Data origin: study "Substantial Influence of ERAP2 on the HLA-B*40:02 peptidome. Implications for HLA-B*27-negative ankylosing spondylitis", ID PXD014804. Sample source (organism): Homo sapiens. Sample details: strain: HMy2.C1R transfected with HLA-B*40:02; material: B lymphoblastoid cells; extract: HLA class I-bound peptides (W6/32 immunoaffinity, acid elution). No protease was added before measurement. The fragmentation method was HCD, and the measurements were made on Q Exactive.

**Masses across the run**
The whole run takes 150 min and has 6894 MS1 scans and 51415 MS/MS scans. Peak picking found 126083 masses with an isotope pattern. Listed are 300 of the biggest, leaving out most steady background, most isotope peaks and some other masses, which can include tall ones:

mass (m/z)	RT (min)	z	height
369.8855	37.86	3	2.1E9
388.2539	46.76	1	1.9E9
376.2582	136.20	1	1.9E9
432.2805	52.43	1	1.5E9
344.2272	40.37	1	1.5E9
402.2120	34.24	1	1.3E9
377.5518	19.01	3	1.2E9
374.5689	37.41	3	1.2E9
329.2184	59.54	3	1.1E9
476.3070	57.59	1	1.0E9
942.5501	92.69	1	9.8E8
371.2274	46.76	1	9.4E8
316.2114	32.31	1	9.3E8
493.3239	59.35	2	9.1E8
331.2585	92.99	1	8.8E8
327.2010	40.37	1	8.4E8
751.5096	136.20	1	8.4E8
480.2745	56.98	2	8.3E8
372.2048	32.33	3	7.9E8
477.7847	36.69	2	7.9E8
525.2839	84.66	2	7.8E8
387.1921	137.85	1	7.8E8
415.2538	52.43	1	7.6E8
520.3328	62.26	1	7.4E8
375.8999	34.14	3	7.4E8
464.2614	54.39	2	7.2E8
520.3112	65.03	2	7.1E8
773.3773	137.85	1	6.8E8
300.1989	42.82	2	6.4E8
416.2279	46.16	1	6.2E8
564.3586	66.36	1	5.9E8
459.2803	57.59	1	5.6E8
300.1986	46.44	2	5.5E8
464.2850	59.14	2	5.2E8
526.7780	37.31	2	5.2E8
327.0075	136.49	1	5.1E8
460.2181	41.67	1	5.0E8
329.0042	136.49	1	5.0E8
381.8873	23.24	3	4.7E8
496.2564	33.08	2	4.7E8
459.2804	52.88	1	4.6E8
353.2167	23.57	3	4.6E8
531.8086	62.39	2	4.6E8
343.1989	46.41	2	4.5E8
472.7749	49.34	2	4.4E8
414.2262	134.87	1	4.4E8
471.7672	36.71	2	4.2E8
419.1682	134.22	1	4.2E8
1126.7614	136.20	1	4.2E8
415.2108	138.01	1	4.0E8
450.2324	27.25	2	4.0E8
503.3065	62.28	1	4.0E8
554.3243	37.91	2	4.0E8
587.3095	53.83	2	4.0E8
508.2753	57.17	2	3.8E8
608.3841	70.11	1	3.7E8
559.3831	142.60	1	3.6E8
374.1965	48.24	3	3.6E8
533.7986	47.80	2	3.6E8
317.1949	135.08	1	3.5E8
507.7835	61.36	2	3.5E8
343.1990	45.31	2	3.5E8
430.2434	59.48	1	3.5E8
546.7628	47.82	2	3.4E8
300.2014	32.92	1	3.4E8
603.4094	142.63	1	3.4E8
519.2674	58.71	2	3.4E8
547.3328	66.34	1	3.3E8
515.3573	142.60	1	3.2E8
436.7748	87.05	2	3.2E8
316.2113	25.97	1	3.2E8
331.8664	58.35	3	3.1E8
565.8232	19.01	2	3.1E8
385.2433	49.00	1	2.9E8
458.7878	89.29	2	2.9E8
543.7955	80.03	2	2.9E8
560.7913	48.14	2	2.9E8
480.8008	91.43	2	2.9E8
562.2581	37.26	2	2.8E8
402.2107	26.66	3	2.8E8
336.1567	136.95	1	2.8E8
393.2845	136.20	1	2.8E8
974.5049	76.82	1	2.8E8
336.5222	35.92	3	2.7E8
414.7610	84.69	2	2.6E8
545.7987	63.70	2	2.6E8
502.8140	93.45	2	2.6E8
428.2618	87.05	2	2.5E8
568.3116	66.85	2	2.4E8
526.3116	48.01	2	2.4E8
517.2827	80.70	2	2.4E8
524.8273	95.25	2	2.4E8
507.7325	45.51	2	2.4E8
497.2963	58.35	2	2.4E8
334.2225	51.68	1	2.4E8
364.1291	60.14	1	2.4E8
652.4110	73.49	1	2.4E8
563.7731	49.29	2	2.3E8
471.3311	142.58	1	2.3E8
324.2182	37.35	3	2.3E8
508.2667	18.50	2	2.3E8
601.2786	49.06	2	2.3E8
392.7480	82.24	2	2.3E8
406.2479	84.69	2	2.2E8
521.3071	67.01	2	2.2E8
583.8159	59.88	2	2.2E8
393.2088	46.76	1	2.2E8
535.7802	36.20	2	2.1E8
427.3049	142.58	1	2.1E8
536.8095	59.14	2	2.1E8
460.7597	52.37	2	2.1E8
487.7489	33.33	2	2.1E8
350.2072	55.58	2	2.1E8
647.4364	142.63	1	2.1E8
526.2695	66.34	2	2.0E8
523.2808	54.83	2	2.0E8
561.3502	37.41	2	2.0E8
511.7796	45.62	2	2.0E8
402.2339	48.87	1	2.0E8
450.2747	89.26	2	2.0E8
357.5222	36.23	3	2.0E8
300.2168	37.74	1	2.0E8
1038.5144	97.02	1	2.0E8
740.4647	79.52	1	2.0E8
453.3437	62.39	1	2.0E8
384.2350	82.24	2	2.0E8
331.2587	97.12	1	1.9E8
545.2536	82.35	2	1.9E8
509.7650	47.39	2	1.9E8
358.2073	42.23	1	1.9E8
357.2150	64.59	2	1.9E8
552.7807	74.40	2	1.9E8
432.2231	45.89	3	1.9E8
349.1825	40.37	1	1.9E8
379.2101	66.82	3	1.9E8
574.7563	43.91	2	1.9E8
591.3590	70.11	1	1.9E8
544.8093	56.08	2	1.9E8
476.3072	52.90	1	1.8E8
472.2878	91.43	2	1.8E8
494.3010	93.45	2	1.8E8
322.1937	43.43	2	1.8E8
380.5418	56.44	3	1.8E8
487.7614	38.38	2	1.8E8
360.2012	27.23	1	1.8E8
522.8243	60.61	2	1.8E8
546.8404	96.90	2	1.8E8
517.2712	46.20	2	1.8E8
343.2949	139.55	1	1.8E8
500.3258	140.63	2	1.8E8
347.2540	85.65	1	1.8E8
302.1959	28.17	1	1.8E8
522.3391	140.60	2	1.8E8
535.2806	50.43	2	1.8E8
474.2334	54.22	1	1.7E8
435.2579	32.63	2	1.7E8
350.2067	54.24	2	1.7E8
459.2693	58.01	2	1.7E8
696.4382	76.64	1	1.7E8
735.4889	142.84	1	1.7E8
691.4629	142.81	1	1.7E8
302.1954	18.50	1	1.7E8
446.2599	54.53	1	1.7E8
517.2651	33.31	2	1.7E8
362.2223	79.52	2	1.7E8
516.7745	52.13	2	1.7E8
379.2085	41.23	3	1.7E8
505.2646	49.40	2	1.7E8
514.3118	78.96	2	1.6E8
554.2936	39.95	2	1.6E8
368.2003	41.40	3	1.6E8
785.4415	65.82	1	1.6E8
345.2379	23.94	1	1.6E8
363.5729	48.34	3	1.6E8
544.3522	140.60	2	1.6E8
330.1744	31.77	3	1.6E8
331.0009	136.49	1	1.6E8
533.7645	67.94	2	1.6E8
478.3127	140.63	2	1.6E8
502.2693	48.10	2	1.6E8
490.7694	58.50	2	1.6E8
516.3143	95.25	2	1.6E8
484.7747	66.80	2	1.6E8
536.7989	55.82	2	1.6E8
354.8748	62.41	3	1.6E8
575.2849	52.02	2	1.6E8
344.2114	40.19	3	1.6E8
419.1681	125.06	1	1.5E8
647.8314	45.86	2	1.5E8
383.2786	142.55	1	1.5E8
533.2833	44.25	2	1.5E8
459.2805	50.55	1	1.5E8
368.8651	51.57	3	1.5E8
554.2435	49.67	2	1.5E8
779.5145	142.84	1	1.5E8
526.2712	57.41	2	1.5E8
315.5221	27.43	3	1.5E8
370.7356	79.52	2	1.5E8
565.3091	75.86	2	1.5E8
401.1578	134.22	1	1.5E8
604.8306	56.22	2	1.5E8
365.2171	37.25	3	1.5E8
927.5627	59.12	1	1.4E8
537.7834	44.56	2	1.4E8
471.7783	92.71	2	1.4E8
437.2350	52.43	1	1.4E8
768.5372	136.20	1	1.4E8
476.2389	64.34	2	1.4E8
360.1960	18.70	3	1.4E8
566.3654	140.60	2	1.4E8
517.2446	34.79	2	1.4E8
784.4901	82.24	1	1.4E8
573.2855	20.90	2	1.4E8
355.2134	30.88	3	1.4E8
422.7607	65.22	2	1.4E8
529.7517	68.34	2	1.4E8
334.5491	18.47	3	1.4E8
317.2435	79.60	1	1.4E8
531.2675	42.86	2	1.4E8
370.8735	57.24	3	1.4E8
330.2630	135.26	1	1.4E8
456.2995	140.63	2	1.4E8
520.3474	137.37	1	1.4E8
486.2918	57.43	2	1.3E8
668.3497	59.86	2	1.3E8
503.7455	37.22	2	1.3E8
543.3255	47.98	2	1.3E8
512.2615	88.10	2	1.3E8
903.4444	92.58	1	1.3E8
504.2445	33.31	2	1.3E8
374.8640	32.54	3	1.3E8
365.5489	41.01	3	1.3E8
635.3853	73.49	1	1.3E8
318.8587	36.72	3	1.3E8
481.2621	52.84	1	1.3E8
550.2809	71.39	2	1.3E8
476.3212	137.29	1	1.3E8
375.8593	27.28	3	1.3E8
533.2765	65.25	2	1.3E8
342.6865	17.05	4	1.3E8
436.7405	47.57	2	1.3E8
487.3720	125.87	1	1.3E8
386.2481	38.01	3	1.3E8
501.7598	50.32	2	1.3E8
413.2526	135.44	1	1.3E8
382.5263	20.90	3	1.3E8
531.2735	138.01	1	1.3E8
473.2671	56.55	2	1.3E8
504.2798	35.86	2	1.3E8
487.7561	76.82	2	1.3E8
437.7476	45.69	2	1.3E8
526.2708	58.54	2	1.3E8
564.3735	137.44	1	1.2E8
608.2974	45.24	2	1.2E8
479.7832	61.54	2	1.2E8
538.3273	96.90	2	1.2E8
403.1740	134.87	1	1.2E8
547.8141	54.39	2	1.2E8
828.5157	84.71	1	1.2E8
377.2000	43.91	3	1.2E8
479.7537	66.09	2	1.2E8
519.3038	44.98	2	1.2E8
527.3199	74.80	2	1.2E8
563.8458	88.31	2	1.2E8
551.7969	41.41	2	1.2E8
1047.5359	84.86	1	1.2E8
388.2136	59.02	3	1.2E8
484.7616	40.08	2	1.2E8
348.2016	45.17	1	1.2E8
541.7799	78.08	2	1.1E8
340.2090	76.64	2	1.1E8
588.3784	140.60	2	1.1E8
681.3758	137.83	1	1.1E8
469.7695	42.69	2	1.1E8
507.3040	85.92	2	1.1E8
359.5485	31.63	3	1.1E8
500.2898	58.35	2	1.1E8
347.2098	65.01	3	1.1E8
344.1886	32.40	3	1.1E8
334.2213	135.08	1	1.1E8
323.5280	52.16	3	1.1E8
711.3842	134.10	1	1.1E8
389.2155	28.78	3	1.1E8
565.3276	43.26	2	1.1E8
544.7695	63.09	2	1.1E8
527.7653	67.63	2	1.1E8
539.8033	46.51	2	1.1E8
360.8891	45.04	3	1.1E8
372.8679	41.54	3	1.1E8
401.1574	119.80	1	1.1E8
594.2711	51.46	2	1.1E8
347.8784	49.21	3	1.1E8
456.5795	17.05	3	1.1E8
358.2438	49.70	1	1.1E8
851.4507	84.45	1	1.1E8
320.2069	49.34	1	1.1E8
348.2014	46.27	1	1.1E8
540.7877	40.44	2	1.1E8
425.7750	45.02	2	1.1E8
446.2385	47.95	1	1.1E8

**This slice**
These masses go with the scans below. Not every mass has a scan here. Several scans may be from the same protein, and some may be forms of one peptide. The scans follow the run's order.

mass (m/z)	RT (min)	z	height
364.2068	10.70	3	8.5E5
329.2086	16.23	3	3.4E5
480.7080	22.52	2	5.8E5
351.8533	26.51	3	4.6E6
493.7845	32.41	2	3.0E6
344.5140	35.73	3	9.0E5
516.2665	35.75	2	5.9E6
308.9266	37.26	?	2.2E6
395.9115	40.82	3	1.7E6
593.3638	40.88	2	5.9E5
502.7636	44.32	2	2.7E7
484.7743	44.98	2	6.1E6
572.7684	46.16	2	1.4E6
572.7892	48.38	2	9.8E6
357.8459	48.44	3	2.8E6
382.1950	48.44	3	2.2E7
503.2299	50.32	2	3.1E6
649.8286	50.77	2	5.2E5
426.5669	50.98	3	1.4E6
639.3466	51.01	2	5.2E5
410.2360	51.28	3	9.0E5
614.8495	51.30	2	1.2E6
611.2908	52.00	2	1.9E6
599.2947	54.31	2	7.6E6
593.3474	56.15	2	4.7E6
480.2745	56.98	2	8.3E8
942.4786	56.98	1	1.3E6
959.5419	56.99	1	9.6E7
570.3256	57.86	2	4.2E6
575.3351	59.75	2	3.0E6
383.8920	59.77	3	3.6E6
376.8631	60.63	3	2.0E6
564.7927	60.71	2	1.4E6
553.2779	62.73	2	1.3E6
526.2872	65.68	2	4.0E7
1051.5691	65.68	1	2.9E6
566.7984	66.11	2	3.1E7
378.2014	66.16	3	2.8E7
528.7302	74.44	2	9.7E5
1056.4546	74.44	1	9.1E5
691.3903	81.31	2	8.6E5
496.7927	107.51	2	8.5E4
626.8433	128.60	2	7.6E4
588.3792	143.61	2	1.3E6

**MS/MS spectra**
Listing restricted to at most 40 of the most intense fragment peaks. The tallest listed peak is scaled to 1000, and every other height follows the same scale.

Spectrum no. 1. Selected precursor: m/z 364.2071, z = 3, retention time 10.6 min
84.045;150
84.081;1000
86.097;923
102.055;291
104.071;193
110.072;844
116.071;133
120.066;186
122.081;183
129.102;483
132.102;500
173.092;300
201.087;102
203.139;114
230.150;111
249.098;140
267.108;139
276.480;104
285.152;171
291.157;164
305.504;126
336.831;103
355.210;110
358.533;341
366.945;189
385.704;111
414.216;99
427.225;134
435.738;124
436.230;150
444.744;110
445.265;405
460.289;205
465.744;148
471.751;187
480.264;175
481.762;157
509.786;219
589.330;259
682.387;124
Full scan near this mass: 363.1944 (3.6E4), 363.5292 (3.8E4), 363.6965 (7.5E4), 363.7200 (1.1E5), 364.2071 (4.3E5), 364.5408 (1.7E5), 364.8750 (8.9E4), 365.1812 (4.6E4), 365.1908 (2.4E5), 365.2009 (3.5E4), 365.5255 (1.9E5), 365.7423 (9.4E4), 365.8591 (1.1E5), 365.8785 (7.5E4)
Peptide: KEVHRHTAL [90%]
From: WD repeat-containing protein 7 (WDR7, Q9Y4E6)
Labelled peaks: y1 (132.10), y2 (203.14), y8²⁺ (481.76), b7²⁺ (444.74), b8²⁺ (480.26), b6-NH3²⁺ (385.70), b7-H2O²⁺ (435.74), b7-NH3²⁺ (436.23), b8-NH3²⁺ (471.75), a2 (230.15), precursor-NH3³⁺ (358.53), imm E-H2O (84.05), imm K-NH3 (84.08), imm L/I (86.10), imm E (102.06), imm H (110.07)

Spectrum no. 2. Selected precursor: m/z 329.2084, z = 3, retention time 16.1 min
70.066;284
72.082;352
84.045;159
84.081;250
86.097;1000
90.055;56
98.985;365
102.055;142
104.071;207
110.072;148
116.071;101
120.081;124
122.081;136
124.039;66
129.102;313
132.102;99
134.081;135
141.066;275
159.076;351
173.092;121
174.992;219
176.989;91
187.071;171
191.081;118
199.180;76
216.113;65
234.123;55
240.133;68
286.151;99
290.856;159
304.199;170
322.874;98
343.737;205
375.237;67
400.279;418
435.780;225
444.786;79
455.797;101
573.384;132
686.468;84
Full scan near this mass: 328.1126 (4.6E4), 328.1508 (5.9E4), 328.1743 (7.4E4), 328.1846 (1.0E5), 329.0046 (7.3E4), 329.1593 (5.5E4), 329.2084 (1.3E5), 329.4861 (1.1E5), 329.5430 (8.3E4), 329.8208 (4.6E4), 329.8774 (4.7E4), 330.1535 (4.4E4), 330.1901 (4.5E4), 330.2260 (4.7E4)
Peptide: GEILKRKAA [90%]
From: Adenosine kinase (ADK, P55263)
Labelled peaks: y1 (90.06), y5 (573.38), y6 (686.47), y6²⁺ (343.74), y7²⁺ (400.28), b2 (187.07), y8-H2O²⁺ (455.80), a2 (159.08), imm E-H2O (84.05), imm K-NH3 (84.08), imm L/I (86.10), imm E (102.06)

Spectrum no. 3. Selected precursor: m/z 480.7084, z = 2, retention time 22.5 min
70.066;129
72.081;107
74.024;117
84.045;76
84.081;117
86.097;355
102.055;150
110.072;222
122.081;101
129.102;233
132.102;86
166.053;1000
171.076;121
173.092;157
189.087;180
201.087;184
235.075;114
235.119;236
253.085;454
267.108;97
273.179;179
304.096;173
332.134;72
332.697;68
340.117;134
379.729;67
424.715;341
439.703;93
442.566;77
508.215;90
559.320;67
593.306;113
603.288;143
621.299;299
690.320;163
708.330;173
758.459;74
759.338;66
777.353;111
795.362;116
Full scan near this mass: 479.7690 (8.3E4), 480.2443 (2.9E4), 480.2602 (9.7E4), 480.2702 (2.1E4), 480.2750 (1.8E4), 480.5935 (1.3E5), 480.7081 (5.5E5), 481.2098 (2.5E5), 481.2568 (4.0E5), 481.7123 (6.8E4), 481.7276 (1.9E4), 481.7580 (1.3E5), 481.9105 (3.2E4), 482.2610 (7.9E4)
Peptide: HEPSSIGSM[Oxidation] [90%]
From: Hyccin (HYCC1, Q9BYI3)
Labelled peaks: y1 (166.05), y2 (253.09), b2 (267.11), b7 (708.33), b8 (795.36), y2-CH4SO (189.09), y2-H2O (235.08), b7-H2O (690.32), b8-H2O (777.35), imm P (70.07), imm E-H2O (84.05), imm L/I (86.10), imm E (102.06), imm H (110.07)

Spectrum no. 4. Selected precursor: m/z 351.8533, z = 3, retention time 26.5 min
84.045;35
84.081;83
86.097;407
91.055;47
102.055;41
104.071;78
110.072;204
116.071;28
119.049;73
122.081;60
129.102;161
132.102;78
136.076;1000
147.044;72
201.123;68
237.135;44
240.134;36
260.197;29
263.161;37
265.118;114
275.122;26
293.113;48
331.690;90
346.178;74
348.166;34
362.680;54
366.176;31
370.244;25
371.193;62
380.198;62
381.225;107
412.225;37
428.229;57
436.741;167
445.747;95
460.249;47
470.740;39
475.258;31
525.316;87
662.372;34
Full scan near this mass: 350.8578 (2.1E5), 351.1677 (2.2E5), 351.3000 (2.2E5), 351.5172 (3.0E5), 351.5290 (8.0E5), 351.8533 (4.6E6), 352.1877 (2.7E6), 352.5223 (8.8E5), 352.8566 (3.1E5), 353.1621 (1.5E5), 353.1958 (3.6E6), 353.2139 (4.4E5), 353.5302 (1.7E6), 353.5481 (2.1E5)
Peptide: YEVHHQKL [99%]
From: Amyloid-beta precursor protein (APP, P05067)
Labelled peaks: y1 (132.10), y2 (260.20), y4 (525.32), y4²⁺ (263.16), y5 (662.37), y5²⁺ (331.69), y6²⁺ (381.23), y7²⁺ (445.75), b2 (293.11), y3-H2O (370.24), y7-H2O²⁺ (436.74), a2 (265.12), precursor-NH3³⁺ (346.18), int(VH) (237.14), int(EVH-H2O) (348.17), int(EVH) (366.18), imm E-H2O (84.05), imm K-NH3 (84.08), imm L/I (86.10), imm E (102.06), imm H (110.07), imm Y (136.08)

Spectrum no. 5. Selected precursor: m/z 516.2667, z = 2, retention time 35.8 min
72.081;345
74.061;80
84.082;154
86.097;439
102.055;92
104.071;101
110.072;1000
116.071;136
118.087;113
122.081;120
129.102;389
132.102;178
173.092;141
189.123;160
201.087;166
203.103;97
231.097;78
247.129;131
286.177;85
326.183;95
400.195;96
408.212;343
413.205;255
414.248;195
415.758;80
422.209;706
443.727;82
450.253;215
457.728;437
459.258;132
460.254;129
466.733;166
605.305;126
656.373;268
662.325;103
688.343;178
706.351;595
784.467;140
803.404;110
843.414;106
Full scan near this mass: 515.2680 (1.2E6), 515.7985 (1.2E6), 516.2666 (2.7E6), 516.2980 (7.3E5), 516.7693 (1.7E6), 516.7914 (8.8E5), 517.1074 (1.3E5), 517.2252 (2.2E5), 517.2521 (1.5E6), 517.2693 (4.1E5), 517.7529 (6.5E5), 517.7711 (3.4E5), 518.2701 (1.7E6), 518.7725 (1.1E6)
Peptide: RETAFTHAV [85%] / anything else [15%]
From: Protein Wnt-5b (WNT5B, Q9H1J7)
Labelled peaks: y1 (118.09), y2 (189.12), y3 (326.18), b5 (605.31), b6 (706.35), b7 (843.41), b7²⁺ (422.21), b8²⁺ (457.73), b6-H2O (688.34), b7-H2O²⁺ (413.21), int(TA) (173.09), int(ET-CO) (203.10), int(ET) (231.10), imm V (72.08), imm T (74.06), imm E (102.06), imm H (110.07)

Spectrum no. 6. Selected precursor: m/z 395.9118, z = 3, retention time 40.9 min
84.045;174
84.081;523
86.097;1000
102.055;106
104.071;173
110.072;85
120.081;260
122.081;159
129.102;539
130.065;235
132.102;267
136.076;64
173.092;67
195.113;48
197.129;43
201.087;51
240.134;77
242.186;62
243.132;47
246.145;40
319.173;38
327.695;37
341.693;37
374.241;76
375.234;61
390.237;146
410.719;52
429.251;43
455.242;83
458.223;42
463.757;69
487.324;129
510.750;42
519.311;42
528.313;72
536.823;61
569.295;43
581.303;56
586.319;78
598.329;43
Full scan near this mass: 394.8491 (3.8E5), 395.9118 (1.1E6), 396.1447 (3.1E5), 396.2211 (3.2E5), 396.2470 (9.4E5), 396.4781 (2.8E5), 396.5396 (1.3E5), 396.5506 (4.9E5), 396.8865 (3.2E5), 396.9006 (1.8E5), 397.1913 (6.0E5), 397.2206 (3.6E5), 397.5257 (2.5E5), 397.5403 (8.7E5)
Peptide: KEAEKIIKNL [98%]
From: Tumor necrosis factor alpha-induced protein 8 (TNFAIP8, O95379)
Labelled peaks: y1 (132.10), y2 (246.15), y3 (374.24), y4 (487.32), b4 (458.22), b5 (586.32), b2-H2O (240.13), b5-NH3 (569.30), b6-NH3²⁺ (341.69), precursor-NH3³⁺ (390.24), imm E-H2O (84.05), imm K-NH3 (84.08), imm L/I (86.10), imm E (102.06)

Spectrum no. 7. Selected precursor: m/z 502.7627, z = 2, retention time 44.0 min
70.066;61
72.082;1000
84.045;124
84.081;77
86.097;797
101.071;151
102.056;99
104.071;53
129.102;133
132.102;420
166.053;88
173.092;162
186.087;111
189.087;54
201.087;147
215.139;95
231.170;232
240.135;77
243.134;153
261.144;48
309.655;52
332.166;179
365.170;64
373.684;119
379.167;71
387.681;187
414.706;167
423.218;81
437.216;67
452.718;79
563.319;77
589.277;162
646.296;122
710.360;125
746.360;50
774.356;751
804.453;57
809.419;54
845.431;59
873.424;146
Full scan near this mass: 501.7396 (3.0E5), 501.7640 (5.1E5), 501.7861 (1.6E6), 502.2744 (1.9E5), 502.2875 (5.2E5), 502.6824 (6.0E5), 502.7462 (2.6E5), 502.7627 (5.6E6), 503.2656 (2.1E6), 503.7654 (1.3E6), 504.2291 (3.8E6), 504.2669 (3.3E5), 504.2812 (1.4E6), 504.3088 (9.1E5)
Peptide: ADRM[Oxidation]VGQVL [95%]
From: Eukaryotic translation initiation factor 2 subunit 3 (EIF2S3, P41091)
Labelled peaks: y1 (132.10), y2 (231.17), b5 (589.28), b6 (646.30), b7 (774.36), b7²⁺ (387.68), b8 (873.42), b8²⁺ (437.22), b7-CH4SO (710.36), b7-NH3²⁺ (379.17), a7 (746.36), a8 (845.43), int(GQ) (186.09), imm V (72.08), imm Q-NH3 (84.05), imm L/I (86.10), imm Q (101.07)

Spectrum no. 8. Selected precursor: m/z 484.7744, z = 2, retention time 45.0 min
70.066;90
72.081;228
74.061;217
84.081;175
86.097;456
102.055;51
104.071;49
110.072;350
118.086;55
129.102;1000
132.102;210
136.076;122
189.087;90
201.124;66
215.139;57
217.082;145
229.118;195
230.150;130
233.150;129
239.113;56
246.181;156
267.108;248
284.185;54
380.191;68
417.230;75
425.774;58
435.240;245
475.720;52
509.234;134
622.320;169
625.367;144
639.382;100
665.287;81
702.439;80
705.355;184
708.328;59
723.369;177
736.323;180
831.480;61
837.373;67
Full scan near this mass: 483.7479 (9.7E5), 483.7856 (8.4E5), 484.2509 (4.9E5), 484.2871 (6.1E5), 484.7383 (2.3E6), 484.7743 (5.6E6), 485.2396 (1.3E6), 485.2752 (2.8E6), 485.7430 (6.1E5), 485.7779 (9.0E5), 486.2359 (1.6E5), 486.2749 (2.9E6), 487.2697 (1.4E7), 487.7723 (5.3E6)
Peptide: HEIELTKV [99%]
From: Phospholipid-transporting ATPase IG (ATP11C, Q8NB49)
Labelled peaks: y1 (118.09), y2 (246.18), y6 (702.44), y7 (831.48), b2 (267.11), b3 (380.19), b4 (509.23), b5 (622.32), b6 (723.37), b6-H2O (705.36), b7-H2O²⁺ (417.23), a2 (239.11), imm V (72.08), imm T (74.06), imm K-NH3 (84.08), imm L/I (86.10), imm E (102.06), imm H (110.07)

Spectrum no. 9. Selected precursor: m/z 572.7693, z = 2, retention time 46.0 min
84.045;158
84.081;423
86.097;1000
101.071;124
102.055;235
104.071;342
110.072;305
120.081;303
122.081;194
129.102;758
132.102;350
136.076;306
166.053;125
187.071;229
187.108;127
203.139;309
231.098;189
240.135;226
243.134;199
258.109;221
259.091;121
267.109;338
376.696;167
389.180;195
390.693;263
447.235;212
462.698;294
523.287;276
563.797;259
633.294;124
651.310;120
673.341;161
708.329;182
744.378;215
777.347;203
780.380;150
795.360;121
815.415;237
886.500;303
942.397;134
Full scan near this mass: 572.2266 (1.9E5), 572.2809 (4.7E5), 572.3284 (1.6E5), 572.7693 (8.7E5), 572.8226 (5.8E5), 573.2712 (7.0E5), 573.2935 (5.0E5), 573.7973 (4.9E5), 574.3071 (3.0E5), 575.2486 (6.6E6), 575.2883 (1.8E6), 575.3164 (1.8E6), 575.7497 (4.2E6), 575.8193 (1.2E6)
Against scan 3, the neutral mass is about 184.12 Da heavier. The peaks in common include scan 3's b2, b7 and b8.
Peptide: HEPSSIGSM[Oxidation]AL [99%]
From: Hyccin (HYCC1, Q9BYI3)
Labelled peaks: y1 (132.10), y2 (203.14), b2 (267.11), b6 (651.31), b7 (708.33), b8 (795.36), b9 (942.40), b6-H2O (633.29), b8-H2O (777.35), b8-H2O²⁺ (389.18), b9-H2O²⁺ (462.70), imm E-H2O (84.05), imm L/I (86.10), imm E (102.06), imm H (110.07)

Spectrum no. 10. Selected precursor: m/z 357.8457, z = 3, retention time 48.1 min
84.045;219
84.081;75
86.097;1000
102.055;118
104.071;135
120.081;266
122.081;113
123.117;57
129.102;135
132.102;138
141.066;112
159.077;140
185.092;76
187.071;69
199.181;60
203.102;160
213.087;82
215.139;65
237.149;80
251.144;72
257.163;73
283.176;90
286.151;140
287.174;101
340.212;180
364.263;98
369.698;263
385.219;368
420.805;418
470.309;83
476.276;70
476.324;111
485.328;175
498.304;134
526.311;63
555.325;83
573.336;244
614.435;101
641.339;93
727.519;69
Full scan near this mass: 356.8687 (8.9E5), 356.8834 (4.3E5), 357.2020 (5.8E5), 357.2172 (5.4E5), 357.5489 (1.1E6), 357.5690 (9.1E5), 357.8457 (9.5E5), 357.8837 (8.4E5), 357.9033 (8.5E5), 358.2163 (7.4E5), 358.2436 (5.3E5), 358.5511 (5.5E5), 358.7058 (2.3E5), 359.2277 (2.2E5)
Peptide: GEFPDLHRT [99%]
From: TraB domain-containing protein (TRABD, Q9H4I3)
Labelled peaks: y4 (526.31), y5 (641.34), y6²⁺ (369.70), b2 (187.07), y1-H2O (102.06), a2 (159.08), imm E-H2O (84.05), imm L/I (86.10), imm F (120.08)

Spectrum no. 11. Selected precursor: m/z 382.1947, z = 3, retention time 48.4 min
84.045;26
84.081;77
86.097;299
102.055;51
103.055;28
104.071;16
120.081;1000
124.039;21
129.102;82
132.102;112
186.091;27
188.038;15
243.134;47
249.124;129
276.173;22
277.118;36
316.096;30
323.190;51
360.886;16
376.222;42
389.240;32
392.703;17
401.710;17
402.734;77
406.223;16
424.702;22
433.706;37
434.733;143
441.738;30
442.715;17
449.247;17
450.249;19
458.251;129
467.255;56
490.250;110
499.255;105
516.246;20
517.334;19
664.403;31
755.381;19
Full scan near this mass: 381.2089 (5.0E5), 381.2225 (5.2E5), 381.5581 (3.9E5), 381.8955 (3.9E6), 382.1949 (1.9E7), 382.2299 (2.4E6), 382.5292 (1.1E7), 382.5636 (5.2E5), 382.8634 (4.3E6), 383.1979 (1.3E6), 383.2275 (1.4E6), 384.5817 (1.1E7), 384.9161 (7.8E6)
Peptide: FEGM[Oxidation]FKKEL [99%]
From: ER membrane protein complex subunit 3 (EMC3, Q9P0I2)
Labelled peaks: y1 (132.10), y3 (389.24), y4 (517.33), y5 (664.40), y6²⁺ (406.22), y7²⁺ (434.73), y8²⁺ (499.26), b2 (277.12), y2-H2O (243.13), y7-CH4SO²⁺ (402.73), y8-CH4SO²⁺ (467.26), y8-H2O²⁺ (490.25), a2 (249.12), imm E-H2O (84.05), imm K-NH3 (84.08), imm L/I (86.10), imm E (102.06), imm F (120.08)

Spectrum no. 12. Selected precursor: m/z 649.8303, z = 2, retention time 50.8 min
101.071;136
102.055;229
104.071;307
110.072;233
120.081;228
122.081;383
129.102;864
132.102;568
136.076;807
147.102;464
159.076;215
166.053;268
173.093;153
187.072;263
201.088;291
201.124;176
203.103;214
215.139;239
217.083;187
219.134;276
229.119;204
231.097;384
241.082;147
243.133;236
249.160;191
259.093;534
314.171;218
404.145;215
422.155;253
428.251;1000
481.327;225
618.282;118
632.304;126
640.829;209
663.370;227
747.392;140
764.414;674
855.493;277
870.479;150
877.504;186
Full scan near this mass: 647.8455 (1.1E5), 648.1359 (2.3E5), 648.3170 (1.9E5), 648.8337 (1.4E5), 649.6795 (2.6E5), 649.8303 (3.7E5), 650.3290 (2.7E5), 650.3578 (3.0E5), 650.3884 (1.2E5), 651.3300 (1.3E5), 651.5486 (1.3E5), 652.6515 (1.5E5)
Peptide: EEYITTSKQSL [99%]
From: Structural maintenance of chromosomes protein 1A (SMC1A, Q14683)
Labelled peaks: y1 (132.10), y2 (219.13), y6 (663.37), y7 (764.41), y8 (877.50), b2 (259.09), b3 (422.16), y2-H2O (201.12), y7-NH3 (747.39), b2-H2O (241.08), b3-H2O (404.15), b5-H2O (618.28), a1 (102.06), a2 (231.10), precursor-H2O²⁺ (640.83), int(TT) (203.10), int(IT) (215.14), imm Q (101.07), imm Y (136.08)

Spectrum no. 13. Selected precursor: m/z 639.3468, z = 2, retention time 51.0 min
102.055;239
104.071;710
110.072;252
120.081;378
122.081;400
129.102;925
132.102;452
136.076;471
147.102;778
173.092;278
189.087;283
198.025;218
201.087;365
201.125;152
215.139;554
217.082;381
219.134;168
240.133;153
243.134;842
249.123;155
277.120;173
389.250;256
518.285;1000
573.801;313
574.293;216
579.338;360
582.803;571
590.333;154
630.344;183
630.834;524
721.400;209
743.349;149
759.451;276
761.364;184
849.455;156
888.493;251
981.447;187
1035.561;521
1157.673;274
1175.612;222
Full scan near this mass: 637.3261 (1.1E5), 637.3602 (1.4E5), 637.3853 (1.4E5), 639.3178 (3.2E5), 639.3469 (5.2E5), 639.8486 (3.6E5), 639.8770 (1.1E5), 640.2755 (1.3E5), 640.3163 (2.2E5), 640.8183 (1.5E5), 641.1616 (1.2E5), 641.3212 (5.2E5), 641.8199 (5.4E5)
Peptide: LEFENQKTRL [99%]
From: Structural maintenance of chromosomes protein 1A (SMC1A, Q14683)
Labelled peaks: y1 (132.10), y3 (389.25), y6 (759.45), y7 (888.49), y8 (1035.56), y8²⁺ (518.29), y9²⁺ (582.80), b2 (243.13), b9²⁺ (573.80), y9-NH3²⁺ (574.29), a2 (215.14), precursor-H2O²⁺ (630.34), precursor-NH3²⁺ (630.83), int(EF-CO) (249.12), int(EF) (277.12), imm E (102.06), imm F (120.08)

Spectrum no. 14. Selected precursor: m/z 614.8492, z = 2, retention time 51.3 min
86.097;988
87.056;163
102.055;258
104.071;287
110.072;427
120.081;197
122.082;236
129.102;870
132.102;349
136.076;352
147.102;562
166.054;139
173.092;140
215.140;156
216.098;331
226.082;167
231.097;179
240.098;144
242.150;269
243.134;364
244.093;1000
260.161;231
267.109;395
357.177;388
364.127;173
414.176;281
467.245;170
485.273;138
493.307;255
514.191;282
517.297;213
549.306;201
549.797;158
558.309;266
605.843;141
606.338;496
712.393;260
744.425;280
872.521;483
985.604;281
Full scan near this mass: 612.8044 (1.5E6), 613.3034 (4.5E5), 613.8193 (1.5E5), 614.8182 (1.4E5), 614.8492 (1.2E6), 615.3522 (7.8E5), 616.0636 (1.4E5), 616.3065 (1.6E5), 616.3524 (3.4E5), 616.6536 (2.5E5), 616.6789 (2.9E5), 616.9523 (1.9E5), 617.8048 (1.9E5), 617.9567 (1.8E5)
Peptide: NEIKNLKEQL [99%]
From: E3 ubiquitin-protein ligase DZIP3 (DZIP3, Q86Y13)
Labelled peaks: y1 (132.10), y2 (260.16), y4 (517.30), y6 (744.43), y7 (872.52), y8 (985.60), y8²⁺ (493.31), b2 (244.09), b3 (357.18), b4 (485.27), b6 (712.39), b9²⁺ (549.31), y2-H2O (242.15), y2-NH3 (243.13), b2-H2O (226.08), a1 (87.06), a2 (216.10), precursor-H2O²⁺ (605.84), precursor-NH3²⁺ (606.34), imm L/I (86.10), imm E (102.06)

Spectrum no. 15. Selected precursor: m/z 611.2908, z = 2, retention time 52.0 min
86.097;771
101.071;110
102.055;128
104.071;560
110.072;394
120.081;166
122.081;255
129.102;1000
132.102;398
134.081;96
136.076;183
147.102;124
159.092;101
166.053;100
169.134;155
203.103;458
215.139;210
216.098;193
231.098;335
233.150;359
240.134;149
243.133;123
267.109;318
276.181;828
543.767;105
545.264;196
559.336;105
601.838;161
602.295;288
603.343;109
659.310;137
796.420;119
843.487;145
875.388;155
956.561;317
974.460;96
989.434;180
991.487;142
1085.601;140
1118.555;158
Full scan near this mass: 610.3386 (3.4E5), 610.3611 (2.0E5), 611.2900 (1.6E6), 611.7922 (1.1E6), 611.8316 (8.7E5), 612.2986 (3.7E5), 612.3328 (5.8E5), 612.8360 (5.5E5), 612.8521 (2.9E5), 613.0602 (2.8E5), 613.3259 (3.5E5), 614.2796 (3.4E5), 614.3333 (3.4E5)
Peptide: TEKWNTDNTL [99%]
From: Non-selective voltage-gated ion channel VDAC2 (VDAC2, P45880) (or a close relative)
Labelled peaks: y1 (132.10), y2 (233.15), y8 (991.49), b2 (231.10), b5 (659.31), b7 (875.39), b8 (989.43), y2-H2O (215.14), y8-NH3 (974.46), a2 (203.10), imm L/I (86.10), imm E (102.06), imm W (159.09)

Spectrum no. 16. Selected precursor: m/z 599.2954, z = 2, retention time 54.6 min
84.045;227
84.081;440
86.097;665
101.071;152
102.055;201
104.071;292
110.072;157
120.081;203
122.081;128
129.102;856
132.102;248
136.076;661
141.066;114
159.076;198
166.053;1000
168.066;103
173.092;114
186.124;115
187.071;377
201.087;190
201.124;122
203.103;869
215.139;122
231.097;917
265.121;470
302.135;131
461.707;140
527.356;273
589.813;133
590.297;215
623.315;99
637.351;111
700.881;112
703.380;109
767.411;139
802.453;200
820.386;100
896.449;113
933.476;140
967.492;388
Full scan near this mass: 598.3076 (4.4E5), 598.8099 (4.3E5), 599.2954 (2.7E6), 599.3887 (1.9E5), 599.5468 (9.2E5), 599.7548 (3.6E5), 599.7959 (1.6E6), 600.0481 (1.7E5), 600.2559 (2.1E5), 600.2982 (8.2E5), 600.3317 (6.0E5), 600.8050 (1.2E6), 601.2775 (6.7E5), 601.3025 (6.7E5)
Peptide: TEAENKFLVM[Oxidation] [99%]
From: E3 ubiquitin-protein ligase DZIP3 (DZIP3, Q86Y13)
Labelled peaks: y1 (166.05), y2 (265.12), y6 (767.41), y7 (896.45), y8 (967.49), b2 (231.10), b3 (302.14), b7 (820.39), b8 (933.48), y2-CH4SO (201.12), a2 (203.10), int(EA-CO) (173.09), int(EA) (201.09), imm E-H2O (84.05), imm K-NH3 (84.08), imm L/I (86.10), imm E (102.06), imm F (120.08)

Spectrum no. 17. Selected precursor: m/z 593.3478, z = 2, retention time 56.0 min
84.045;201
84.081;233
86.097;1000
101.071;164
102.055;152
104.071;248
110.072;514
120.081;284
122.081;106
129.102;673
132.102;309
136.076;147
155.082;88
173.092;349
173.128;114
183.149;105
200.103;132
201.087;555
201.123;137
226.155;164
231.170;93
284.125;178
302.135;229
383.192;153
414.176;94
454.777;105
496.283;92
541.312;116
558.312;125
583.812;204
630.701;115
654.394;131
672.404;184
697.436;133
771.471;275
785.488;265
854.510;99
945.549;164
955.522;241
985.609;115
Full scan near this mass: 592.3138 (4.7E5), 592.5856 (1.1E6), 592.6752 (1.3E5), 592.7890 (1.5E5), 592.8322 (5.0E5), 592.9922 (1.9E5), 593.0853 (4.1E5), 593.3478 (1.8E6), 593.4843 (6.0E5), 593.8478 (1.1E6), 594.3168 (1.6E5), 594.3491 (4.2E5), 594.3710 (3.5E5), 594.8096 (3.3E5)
Peptide: AETVLKQQGVL [99%]
From: Methionine--tRNA ligase, cytoplasmic (MARS1, P56192)
Labelled peaks: y1 (132.10), y2 (231.17), y6 (672.40), y7 (785.49), y9 (985.61), b2 (201.09), b3 (302.14), b9 (955.52), b3-H2O (284.13), b4-H2O (383.19), a2 (173.09), int(TV-CO) (173.13), int(TV) (201.12), imm E-H2O (84.05), imm K-NH3 (84.08), imm L/I (86.10), imm Q (101.07), imm E (102.06)

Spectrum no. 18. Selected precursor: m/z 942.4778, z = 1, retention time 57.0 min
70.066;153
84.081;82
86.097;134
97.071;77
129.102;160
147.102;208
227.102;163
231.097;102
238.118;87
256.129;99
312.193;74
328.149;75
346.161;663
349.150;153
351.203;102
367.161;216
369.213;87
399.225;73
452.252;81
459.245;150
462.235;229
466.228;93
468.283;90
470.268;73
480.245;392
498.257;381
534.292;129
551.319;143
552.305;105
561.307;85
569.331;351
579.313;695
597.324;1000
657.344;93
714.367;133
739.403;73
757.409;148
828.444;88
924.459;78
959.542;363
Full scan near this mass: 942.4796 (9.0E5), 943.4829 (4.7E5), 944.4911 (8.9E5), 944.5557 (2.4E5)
Peptide: VEGPTLPET [98%]
From: NFATC2-interacting protein (NFATC2IP, Q8NCF5)
Labelled peaks: y3 (346.16), y4 (459.25), y6 (657.34), y7 (714.37), b6 (597.32), y2-H2O (231.10), y3-H2O (328.15), b5-H2O (466.23), b6-H2O (579.31), a6 (569.33), precursor-H2O (924.46), int(PE) (227.10), int(GPT-H2O) (238.12), int(GPT) (256.13), int(PTL) (312.19), int(GPTL) (369.21), imm P (70.07), imm L/I (86.10)

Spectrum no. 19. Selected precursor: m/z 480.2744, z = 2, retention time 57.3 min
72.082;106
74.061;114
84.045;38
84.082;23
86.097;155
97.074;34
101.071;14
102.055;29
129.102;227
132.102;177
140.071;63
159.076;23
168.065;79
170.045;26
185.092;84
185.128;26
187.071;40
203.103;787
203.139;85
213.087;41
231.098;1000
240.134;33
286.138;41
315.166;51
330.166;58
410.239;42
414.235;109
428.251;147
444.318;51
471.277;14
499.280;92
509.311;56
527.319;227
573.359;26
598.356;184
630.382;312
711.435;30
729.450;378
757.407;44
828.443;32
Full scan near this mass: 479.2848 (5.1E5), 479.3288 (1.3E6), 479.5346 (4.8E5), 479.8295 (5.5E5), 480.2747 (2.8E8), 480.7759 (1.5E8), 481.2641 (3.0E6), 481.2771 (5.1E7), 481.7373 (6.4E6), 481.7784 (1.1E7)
Peptide: TEVGEKIAL [99%]
From: Eukaryotic translation initiation factor 2 subunit 3 (EIF2S3, P41091) (or a close relative)
Labelled peaks: y1 (132.10), y2 (203.14), y4 (444.32), y5 (573.36), y6 (630.38), y7 (729.45), b2 (231.10), b3 (330.17), b7 (757.41), b8 (828.44), y2-H2O (185.13), y7-H2O (711.44), b2-H2O (213.09), a1 (74.06), a2 (203.10), int(GE-CO) (159.08), int(GE) (187.07), int(EVG) (286.14), int(GEK) (315.17), int(VGEK) (414.24), int(GEKI) (428.25), imm V (72.08), imm E-H2O (84.05), imm K-NH3 (84.08), imm L/I (86.10), imm E (102.06)

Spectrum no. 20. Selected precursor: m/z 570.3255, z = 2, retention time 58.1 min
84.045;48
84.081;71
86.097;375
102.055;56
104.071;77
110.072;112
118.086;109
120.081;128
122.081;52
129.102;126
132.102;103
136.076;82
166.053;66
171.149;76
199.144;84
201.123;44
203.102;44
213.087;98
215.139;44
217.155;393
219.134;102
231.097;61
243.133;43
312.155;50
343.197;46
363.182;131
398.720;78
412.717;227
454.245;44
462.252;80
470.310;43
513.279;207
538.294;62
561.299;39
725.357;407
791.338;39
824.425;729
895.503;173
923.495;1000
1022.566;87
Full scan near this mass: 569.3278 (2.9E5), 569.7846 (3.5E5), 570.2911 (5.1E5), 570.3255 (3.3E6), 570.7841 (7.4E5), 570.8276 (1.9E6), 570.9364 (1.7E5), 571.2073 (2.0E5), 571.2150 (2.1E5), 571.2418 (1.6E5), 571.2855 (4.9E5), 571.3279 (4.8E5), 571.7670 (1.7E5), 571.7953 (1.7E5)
Peptide: REVQPDVVVV [99%]
From: TraB domain-containing protein (TRABD, Q9H4I3)
Labelled peaks: y1 (118.09), y2 (217.16), b4 (513.28), b6 (725.36), b6²⁺ (363.18), b7 (824.43), b7²⁺ (412.72), b8 (923.50), b8²⁺ (462.25), b9 (1022.57), y2-H2O (199.14), a8 (895.50), int(PD) (213.09), int(PDV) (312.16), imm E-H2O (84.05), imm E (102.06)

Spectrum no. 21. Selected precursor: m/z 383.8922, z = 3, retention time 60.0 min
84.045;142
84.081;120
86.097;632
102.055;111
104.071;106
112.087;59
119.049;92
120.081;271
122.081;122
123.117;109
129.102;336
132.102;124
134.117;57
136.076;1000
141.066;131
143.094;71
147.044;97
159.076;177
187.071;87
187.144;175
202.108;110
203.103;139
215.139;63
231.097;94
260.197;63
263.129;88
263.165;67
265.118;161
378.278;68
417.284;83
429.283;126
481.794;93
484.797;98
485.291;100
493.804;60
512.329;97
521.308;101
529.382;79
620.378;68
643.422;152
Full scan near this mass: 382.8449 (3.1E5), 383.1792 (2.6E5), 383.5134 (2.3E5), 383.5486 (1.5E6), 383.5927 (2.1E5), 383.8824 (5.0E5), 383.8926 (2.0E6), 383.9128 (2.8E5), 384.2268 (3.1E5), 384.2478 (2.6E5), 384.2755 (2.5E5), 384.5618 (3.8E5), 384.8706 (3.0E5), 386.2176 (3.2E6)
Peptide: YETINRIKL [99%]
From: Rab GDP dissociation inhibitor beta (GDI2, P50395)
Labelled peaks: y1 (132.10), y2 (260.20), y3²⁺ (187.14), y4 (529.38), y5 (643.42), y7²⁺ (429.28), y8²⁺ (493.80), y8-H2O²⁺ (484.80), y8-NH3²⁺ (485.29), a2 (265.12), int(ET-CO) (203.10), int(TI) (215.14), int(ET) (231.10), int(NRIK) (512.33), imm E-H2O (84.05), imm K-NH3 (84.08), imm L/I (86.10), imm E (102.06), imm R-NH3 (112.09), imm Y (136.08)

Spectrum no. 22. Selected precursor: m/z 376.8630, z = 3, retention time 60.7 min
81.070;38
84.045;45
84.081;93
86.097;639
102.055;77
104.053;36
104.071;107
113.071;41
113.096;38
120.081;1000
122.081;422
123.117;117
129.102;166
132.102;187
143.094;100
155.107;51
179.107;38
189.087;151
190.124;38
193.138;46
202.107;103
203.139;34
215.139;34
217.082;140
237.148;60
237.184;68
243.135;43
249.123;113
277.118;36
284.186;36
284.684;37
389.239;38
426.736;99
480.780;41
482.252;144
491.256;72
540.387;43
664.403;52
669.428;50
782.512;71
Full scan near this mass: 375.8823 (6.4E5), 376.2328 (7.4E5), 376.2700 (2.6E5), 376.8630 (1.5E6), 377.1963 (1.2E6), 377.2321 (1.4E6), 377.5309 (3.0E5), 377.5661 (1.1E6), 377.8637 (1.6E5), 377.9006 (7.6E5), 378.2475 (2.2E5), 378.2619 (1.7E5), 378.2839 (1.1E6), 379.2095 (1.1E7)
Compared with scan 11, the neutral mass is about 16.00 Da lighter. The peaks in common include scan 11's b2, y1, y3 and y5. Moved by the same mass, divided by the ion's charge: scan 11's y7²⁺ to 426.74, y8²⁺ to 491.26.
Peptide: FEGMFKKEL [99%]
From: ER membrane protein complex subunit 3 (EMC3, Q9P0I2)
Labelled peaks: y1 (132.10), y3 (389.24), y5 (664.40), y7²⁺ (426.74), y8²⁺ (491.26), b2 (277.12), y2-H2O (243.14), y8-H2O²⁺ (482.25), a2 (249.12), imm E-H2O (84.05), imm K-NH3 (84.08), imm L/I (86.10), imm E (102.06), imm M (104.05), imm F (120.08)

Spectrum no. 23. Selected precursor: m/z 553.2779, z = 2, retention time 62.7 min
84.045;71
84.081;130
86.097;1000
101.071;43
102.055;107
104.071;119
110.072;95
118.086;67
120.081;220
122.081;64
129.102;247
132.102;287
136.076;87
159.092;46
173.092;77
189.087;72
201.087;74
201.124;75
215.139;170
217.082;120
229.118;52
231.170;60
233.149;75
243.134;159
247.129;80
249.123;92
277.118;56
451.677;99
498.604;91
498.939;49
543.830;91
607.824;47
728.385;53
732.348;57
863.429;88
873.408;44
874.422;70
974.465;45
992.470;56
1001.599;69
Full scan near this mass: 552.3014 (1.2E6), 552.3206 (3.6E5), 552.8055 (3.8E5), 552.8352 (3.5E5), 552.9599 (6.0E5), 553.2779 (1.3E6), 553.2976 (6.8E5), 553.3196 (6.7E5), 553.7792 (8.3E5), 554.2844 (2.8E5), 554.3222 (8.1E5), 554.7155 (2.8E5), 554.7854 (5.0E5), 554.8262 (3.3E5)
Peptide: IEKNWSTDL [99%]
From: TraB domain-containing protein (TRABD, Q9H4I3)
Labelled peaks: y1 (132.10), y2 (247.13), y7 (863.43), y8 (992.47), b2 (243.13), b8 (974.47), y2-H2O (229.12), a2 (215.14), int(ST) (189.09), int(TD) (217.08), imm E-H2O (84.05), imm K-NH3 (84.08), imm L/I (86.10), imm E (102.06), imm W (159.09)

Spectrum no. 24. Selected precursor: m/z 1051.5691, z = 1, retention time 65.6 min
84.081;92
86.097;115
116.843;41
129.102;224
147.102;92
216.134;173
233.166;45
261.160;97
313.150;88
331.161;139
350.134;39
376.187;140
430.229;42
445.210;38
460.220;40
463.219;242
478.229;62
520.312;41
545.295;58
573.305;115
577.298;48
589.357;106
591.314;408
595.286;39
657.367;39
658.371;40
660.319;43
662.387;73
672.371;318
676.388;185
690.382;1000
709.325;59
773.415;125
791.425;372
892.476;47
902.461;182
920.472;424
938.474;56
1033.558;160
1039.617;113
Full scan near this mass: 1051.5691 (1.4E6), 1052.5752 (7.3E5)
Peptide: IFDSKVTEI [99%]
From: Protein ECT2 (ECT2, Q9H8V3)
Labelled peaks: y5 (589.36), y6 (676.39), y8 (938.47), b2 (261.16), b3 (376.19), b4 (463.22), b5 (591.31), b6 (690.38), b7 (791.43), b8 (920.47), y6-H2O (658.37), b4-H2O (445.21), b5-H2O (573.31), b6-H2O (672.37), b7-H2O (773.42), b8-H2O (902.46), a2 (233.17), a6 (662.39), a8 (892.48), precursor-H2O (1033.56), int(SK) (216.13), int(DSK-H2O) (313.15), int(DSK) (331.16), int(FDS) (350.13), int(DSKV) (430.23), int(FDSK) (478.23), imm K-NH3 (84.08), imm L/I (86.10)

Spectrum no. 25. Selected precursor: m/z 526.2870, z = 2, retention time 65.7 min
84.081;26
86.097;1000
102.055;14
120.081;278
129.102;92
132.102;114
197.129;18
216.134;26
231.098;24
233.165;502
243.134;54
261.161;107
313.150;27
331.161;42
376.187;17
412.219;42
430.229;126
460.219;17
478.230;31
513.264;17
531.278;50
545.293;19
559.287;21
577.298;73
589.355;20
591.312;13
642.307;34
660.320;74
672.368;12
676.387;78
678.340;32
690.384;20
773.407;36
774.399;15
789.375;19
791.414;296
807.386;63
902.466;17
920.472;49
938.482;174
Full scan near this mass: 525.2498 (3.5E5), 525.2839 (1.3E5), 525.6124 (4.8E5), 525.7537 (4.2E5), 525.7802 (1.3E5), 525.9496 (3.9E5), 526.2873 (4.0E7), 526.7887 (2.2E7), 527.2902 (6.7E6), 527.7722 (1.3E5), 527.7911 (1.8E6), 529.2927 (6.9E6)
The same neutral mass as scan 24, in a different charge state and at about the same time. The peaks in common include scan 24's b2, b3, b5, b6, b8, y5, y6 and y8.
Peptide: IFDSKVTEI [99%]
From: Protein ECT2 (ECT2, Q9H8V3)
Labelled peaks: y1 (132.10), y5 (589.36), y6 (676.39), y7 (791.41), y8 (938.48), b2 (261.16), b3 (376.19), b5 (591.31), b6 (690.38), b8 (920.47), y2-H2O (243.13), b6-H2O (672.37), b7-NH3 (774.40), b8-H2O (902.47), a2 (233.17), int(SK) (216.13), int(TE) (231.10), int(DSK-H2O) (313.15), int(DSK) (331.16), int(DSKV) (430.23), int(FDSK) (478.23), imm K-NH3 (84.08), imm L/I (86.10), imm E (102.06), imm F (120.08)

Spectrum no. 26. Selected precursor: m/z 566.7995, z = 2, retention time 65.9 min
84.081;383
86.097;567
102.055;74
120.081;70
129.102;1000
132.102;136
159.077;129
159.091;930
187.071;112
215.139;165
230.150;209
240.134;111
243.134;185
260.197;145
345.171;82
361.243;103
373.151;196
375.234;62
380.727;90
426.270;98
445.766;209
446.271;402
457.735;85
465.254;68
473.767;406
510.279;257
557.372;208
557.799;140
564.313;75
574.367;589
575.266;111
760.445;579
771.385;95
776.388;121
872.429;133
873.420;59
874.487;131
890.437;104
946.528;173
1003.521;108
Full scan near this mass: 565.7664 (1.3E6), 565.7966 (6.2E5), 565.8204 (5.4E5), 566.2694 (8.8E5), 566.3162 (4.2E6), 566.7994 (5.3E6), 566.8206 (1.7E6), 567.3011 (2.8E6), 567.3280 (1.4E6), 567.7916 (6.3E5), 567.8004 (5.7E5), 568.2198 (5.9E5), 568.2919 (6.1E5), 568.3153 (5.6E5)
Peptide: GEWWKARSL [99%]
From: Tyrosine-protein kinase HCK (HCK, P08631)
Labelled peaks: y1 (132.10), y3 (375.23), y4 (446.27), y5 (574.37), y6 (760.45), y6²⁺ (380.73), y7 (946.53), y7²⁺ (473.77), b2 (187.07), b3 (373.15), b7²⁺ (457.74), y7-NH3²⁺ (465.25), a2 (159.08), precursor-H2O²⁺ (557.80), imm K-NH3 (84.08), imm L/I (86.10), imm E (102.06), imm W (159.09)

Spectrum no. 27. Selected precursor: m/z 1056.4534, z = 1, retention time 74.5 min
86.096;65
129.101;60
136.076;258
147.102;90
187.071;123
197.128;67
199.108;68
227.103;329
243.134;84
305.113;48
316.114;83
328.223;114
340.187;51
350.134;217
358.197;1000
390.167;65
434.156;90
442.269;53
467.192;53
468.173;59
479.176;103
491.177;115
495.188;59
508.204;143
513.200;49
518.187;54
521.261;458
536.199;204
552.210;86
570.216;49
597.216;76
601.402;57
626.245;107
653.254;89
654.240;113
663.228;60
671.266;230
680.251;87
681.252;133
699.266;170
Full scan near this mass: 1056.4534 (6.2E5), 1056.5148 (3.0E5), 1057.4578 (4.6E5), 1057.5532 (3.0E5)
Peptide: GEEGYYPEL [99%]
From: Sperm-associated antigen 1 (SPAG1, Q07617)
Labelled peaks: y3 (358.20), y4 (521.26), b2 (187.07), b3 (316.11), b5 (536.20), b6 (699.27), y2-H2O (243.13), y3-H2O (340.19), b5-H2O (518.19), b6-H2O (681.25), a5 (508.20), a6 (671.27), int(PE-CO) (199.11), int(PE) (227.10), int(EGY) (350.13), int(YPE) (390.17), int(EEGY) (479.18), int(EGYY) (513.20), imm L/I (86.10), imm Y (136.08)

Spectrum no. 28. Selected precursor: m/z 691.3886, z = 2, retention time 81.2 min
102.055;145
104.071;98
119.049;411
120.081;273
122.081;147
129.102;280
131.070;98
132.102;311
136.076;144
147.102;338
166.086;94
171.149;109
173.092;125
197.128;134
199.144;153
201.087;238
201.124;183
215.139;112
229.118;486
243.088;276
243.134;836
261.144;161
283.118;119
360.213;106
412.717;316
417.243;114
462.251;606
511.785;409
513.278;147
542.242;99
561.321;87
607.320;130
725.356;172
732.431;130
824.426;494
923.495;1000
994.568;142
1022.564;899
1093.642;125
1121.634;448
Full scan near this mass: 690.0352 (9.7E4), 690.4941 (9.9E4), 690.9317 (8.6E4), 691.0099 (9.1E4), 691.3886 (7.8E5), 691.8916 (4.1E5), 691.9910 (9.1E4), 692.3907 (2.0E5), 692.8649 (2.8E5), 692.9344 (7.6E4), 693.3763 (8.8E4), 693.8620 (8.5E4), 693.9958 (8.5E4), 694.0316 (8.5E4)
Against scan 20, the neutral mass is about 242.13 Da heavier. The peaks in common include scan 20's b4, b6, b7, b7²⁺, b8, b8²⁺ and b9. Shifted by that mass: that scan's y1 to 360.21 (y3 here).
Peptide: REVQPDVVVVEL [99%]
From: TraB domain-containing protein (TRABD, Q9H4I3)
Labelled peaks: y1 (132.10), y2 (261.14), y3 (360.21), b4 (513.28), b6 (725.36), b7 (824.43), b7²⁺ (412.72), b8 (923.50), b8²⁺ (462.25), b9 (1022.56), b9²⁺ (511.79), b10 (1121.63), b10²⁺ (561.32), y2-H2O (243.13), a9 (994.57), a10 (1093.64), int(VV-CO) (171.15), int(VV) (199.14), int(EV-CO) (201.12), int(EV) (229.12), imm E (102.06)

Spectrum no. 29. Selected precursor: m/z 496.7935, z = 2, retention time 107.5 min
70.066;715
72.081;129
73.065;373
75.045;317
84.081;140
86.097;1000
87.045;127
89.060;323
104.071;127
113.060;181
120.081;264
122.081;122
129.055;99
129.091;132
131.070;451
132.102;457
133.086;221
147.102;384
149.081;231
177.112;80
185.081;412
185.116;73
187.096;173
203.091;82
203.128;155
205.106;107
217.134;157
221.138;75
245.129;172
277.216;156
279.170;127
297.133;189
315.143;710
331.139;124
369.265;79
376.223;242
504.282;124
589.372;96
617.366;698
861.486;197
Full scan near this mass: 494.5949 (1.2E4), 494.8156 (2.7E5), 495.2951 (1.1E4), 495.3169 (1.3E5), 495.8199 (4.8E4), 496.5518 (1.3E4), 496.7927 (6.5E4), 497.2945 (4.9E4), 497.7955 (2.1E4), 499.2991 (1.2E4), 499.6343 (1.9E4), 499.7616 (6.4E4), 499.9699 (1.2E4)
Peptide: VEKFLPFL [65%] / KEFVLPFL [15%] / anything else [20%]
Labelled peaks for the leading candidate: y1 (132.10), y2 (279.17), y3 (376.22), b4 (504.28), b5 (617.37), b7 (861.49), a5 (589.37), imm P (70.07), imm V (72.08), imm K-NH3 (84.08), imm L/I (86.10), imm F (120.08)

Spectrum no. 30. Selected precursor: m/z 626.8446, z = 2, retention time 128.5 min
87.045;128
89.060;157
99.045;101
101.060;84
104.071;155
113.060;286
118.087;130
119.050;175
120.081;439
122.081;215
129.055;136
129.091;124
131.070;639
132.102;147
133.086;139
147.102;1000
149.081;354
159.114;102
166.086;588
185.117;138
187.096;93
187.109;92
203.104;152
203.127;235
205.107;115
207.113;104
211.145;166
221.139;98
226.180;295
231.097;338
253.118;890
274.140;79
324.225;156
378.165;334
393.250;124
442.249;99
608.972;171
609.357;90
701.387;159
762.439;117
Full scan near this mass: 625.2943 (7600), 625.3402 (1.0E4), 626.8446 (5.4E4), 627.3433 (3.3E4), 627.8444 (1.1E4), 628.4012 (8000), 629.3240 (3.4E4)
Peptide: TEFLPLLSVSF [99%]
From: Actin-related protein 2/3 complex subunit 1A (ARPC1A, Q92747)
Labelled peaks: y1 (166.09), y2 (253.12), y7 (762.44), b2 (231.10), b3 (378.17), b6 (701.39), a2 (203.10), int(SVS) (274.14), int(LPL) (324.23), imm F (120.08)

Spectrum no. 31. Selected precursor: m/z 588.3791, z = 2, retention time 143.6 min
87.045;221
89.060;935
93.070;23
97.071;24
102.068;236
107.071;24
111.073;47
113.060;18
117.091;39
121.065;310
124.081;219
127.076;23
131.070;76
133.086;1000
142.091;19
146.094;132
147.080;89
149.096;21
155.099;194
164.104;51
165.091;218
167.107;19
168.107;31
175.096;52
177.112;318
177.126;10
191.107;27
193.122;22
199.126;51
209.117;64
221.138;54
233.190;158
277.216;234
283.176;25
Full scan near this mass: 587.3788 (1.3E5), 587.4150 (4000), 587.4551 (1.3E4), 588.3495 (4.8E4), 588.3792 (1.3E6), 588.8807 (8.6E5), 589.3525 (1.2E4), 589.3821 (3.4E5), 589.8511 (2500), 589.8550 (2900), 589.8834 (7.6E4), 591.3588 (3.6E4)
Peptide: no confident match

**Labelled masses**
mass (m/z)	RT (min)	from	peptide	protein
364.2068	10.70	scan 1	KEVHRHTAL	WDR7
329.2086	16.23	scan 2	GEILKRKAA	ADK
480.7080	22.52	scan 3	HEPSSIGSM[Oxidation]	HYCC1
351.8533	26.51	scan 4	YEVHHQKL	APP
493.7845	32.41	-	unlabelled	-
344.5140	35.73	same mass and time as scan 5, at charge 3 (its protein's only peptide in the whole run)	RETAFTHAV	WNT5B (rests on one peptide)
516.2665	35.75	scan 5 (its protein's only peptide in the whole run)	RETAFTHAV	WNT5B (rests on one peptide)
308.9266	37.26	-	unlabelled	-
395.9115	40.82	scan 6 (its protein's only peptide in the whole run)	KEAEKIIKNL	TNFAIP8 (rests on one peptide)
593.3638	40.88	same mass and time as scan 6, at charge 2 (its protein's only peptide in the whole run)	KEAEKIIKNL	TNFAIP8 (rests on one peptide)
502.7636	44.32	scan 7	ADRM[Oxidation]VGQVL	EIF2S3
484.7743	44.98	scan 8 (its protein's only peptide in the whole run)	HEIELTKV	ATP11C (rests on one peptide)
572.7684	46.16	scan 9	HEPSSIGSM[Oxidation]AL	HYCC1
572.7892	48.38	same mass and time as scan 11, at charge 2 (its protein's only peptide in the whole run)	FEGM[Oxidation]FKKEL	EMC3 (rests on one peptide)
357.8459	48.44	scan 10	GEFPDLHRT	TRABD
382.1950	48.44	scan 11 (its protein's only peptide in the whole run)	FEGM[Oxidation]FKKEL	EMC3 (rests on one peptide)
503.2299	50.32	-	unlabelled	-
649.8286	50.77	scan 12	EEYITTSKQSL	SMC1A
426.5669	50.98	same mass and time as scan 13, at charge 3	LEFENQKTRL	SMC1A
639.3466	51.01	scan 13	LEFENQKTRL	SMC1A
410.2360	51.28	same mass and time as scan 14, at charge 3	NEIKNLKEQL	DZIP3
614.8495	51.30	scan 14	NEIKNLKEQL	DZIP3
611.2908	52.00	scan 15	TEKWNTDNTL	VDAC2 (or a close relative)
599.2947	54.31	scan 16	TEAENKFLVM[Oxidation]	DZIP3
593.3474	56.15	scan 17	AETVLKQQGVL	MARS1
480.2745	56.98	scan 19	TEVGEKIAL	EIF2S3 (or a close relative)
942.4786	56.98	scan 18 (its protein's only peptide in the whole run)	VEGPTLPET	NFATC2IP (rests on one peptide)
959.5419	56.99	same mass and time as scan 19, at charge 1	TEVGEKIAL	EIF2S3 (or a close relative)
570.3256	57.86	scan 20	REVQPDVVVV	TRABD
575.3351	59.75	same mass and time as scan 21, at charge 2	YETINRIKL	GDI2
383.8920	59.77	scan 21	YETINRIKL	GDI2
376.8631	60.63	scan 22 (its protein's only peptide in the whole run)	FEGMFKKEL	EMC3 (rests on one peptide)
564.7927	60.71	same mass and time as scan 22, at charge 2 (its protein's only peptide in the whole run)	FEGMFKKEL	EMC3 (rests on one peptide)
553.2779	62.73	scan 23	IEKNWSTDL	TRABD
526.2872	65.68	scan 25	IFDSKVTEI	ECT2
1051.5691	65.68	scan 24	IFDSKVTEI	ECT2
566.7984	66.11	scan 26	GEWWKARSL	HCK
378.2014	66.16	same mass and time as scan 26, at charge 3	GEWWKARSL	HCK
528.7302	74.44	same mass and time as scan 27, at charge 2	GEEGYYPEL	SPAG1
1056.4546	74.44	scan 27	GEEGYYPEL	SPAG1
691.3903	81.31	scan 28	REVQPDVVVVEL	TRABD
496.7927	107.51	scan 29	VEKFLPFL (uncertain)	-
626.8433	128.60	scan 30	TEFLPLLSVSF	ARPC1A
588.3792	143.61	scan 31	unlabelled	-

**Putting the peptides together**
- Scans 3 and 9: 2 peptides of Hyccin (HYCC1, Q9BYI3). These scans cover residues 137-147 of its 521 residues.
- Scans 7 and 19: 2 peptides of Eukaryotic translation initiation factor 2 subunit 3 (EIF2S3, P41091). These scans cover residues 350-358 and 435-443 of its 472 residues. 1 of the peptides could also come from a close relative.
- Scans 10, 20, 23 and 28: 4 peptides of TraB domain-containing protein (TRABD, Q9H4I3). These scans cover residues 96-107, 246-254 and 304-312 of its 376 residues.
- Scans 12 and 13: 2 peptides of Structural maintenance of chromosomes protein 1A (SMC1A, Q14683). These scans cover residues 439-449 and 808-817 of its 1233 residues.
- Scans 14 and 16: 2 peptides of E3 ubiquitin-protein ligase DZIP3 (DZIP3, Q86Y13). These scans cover residues 155-164 and 818-827 of its 1208 residues.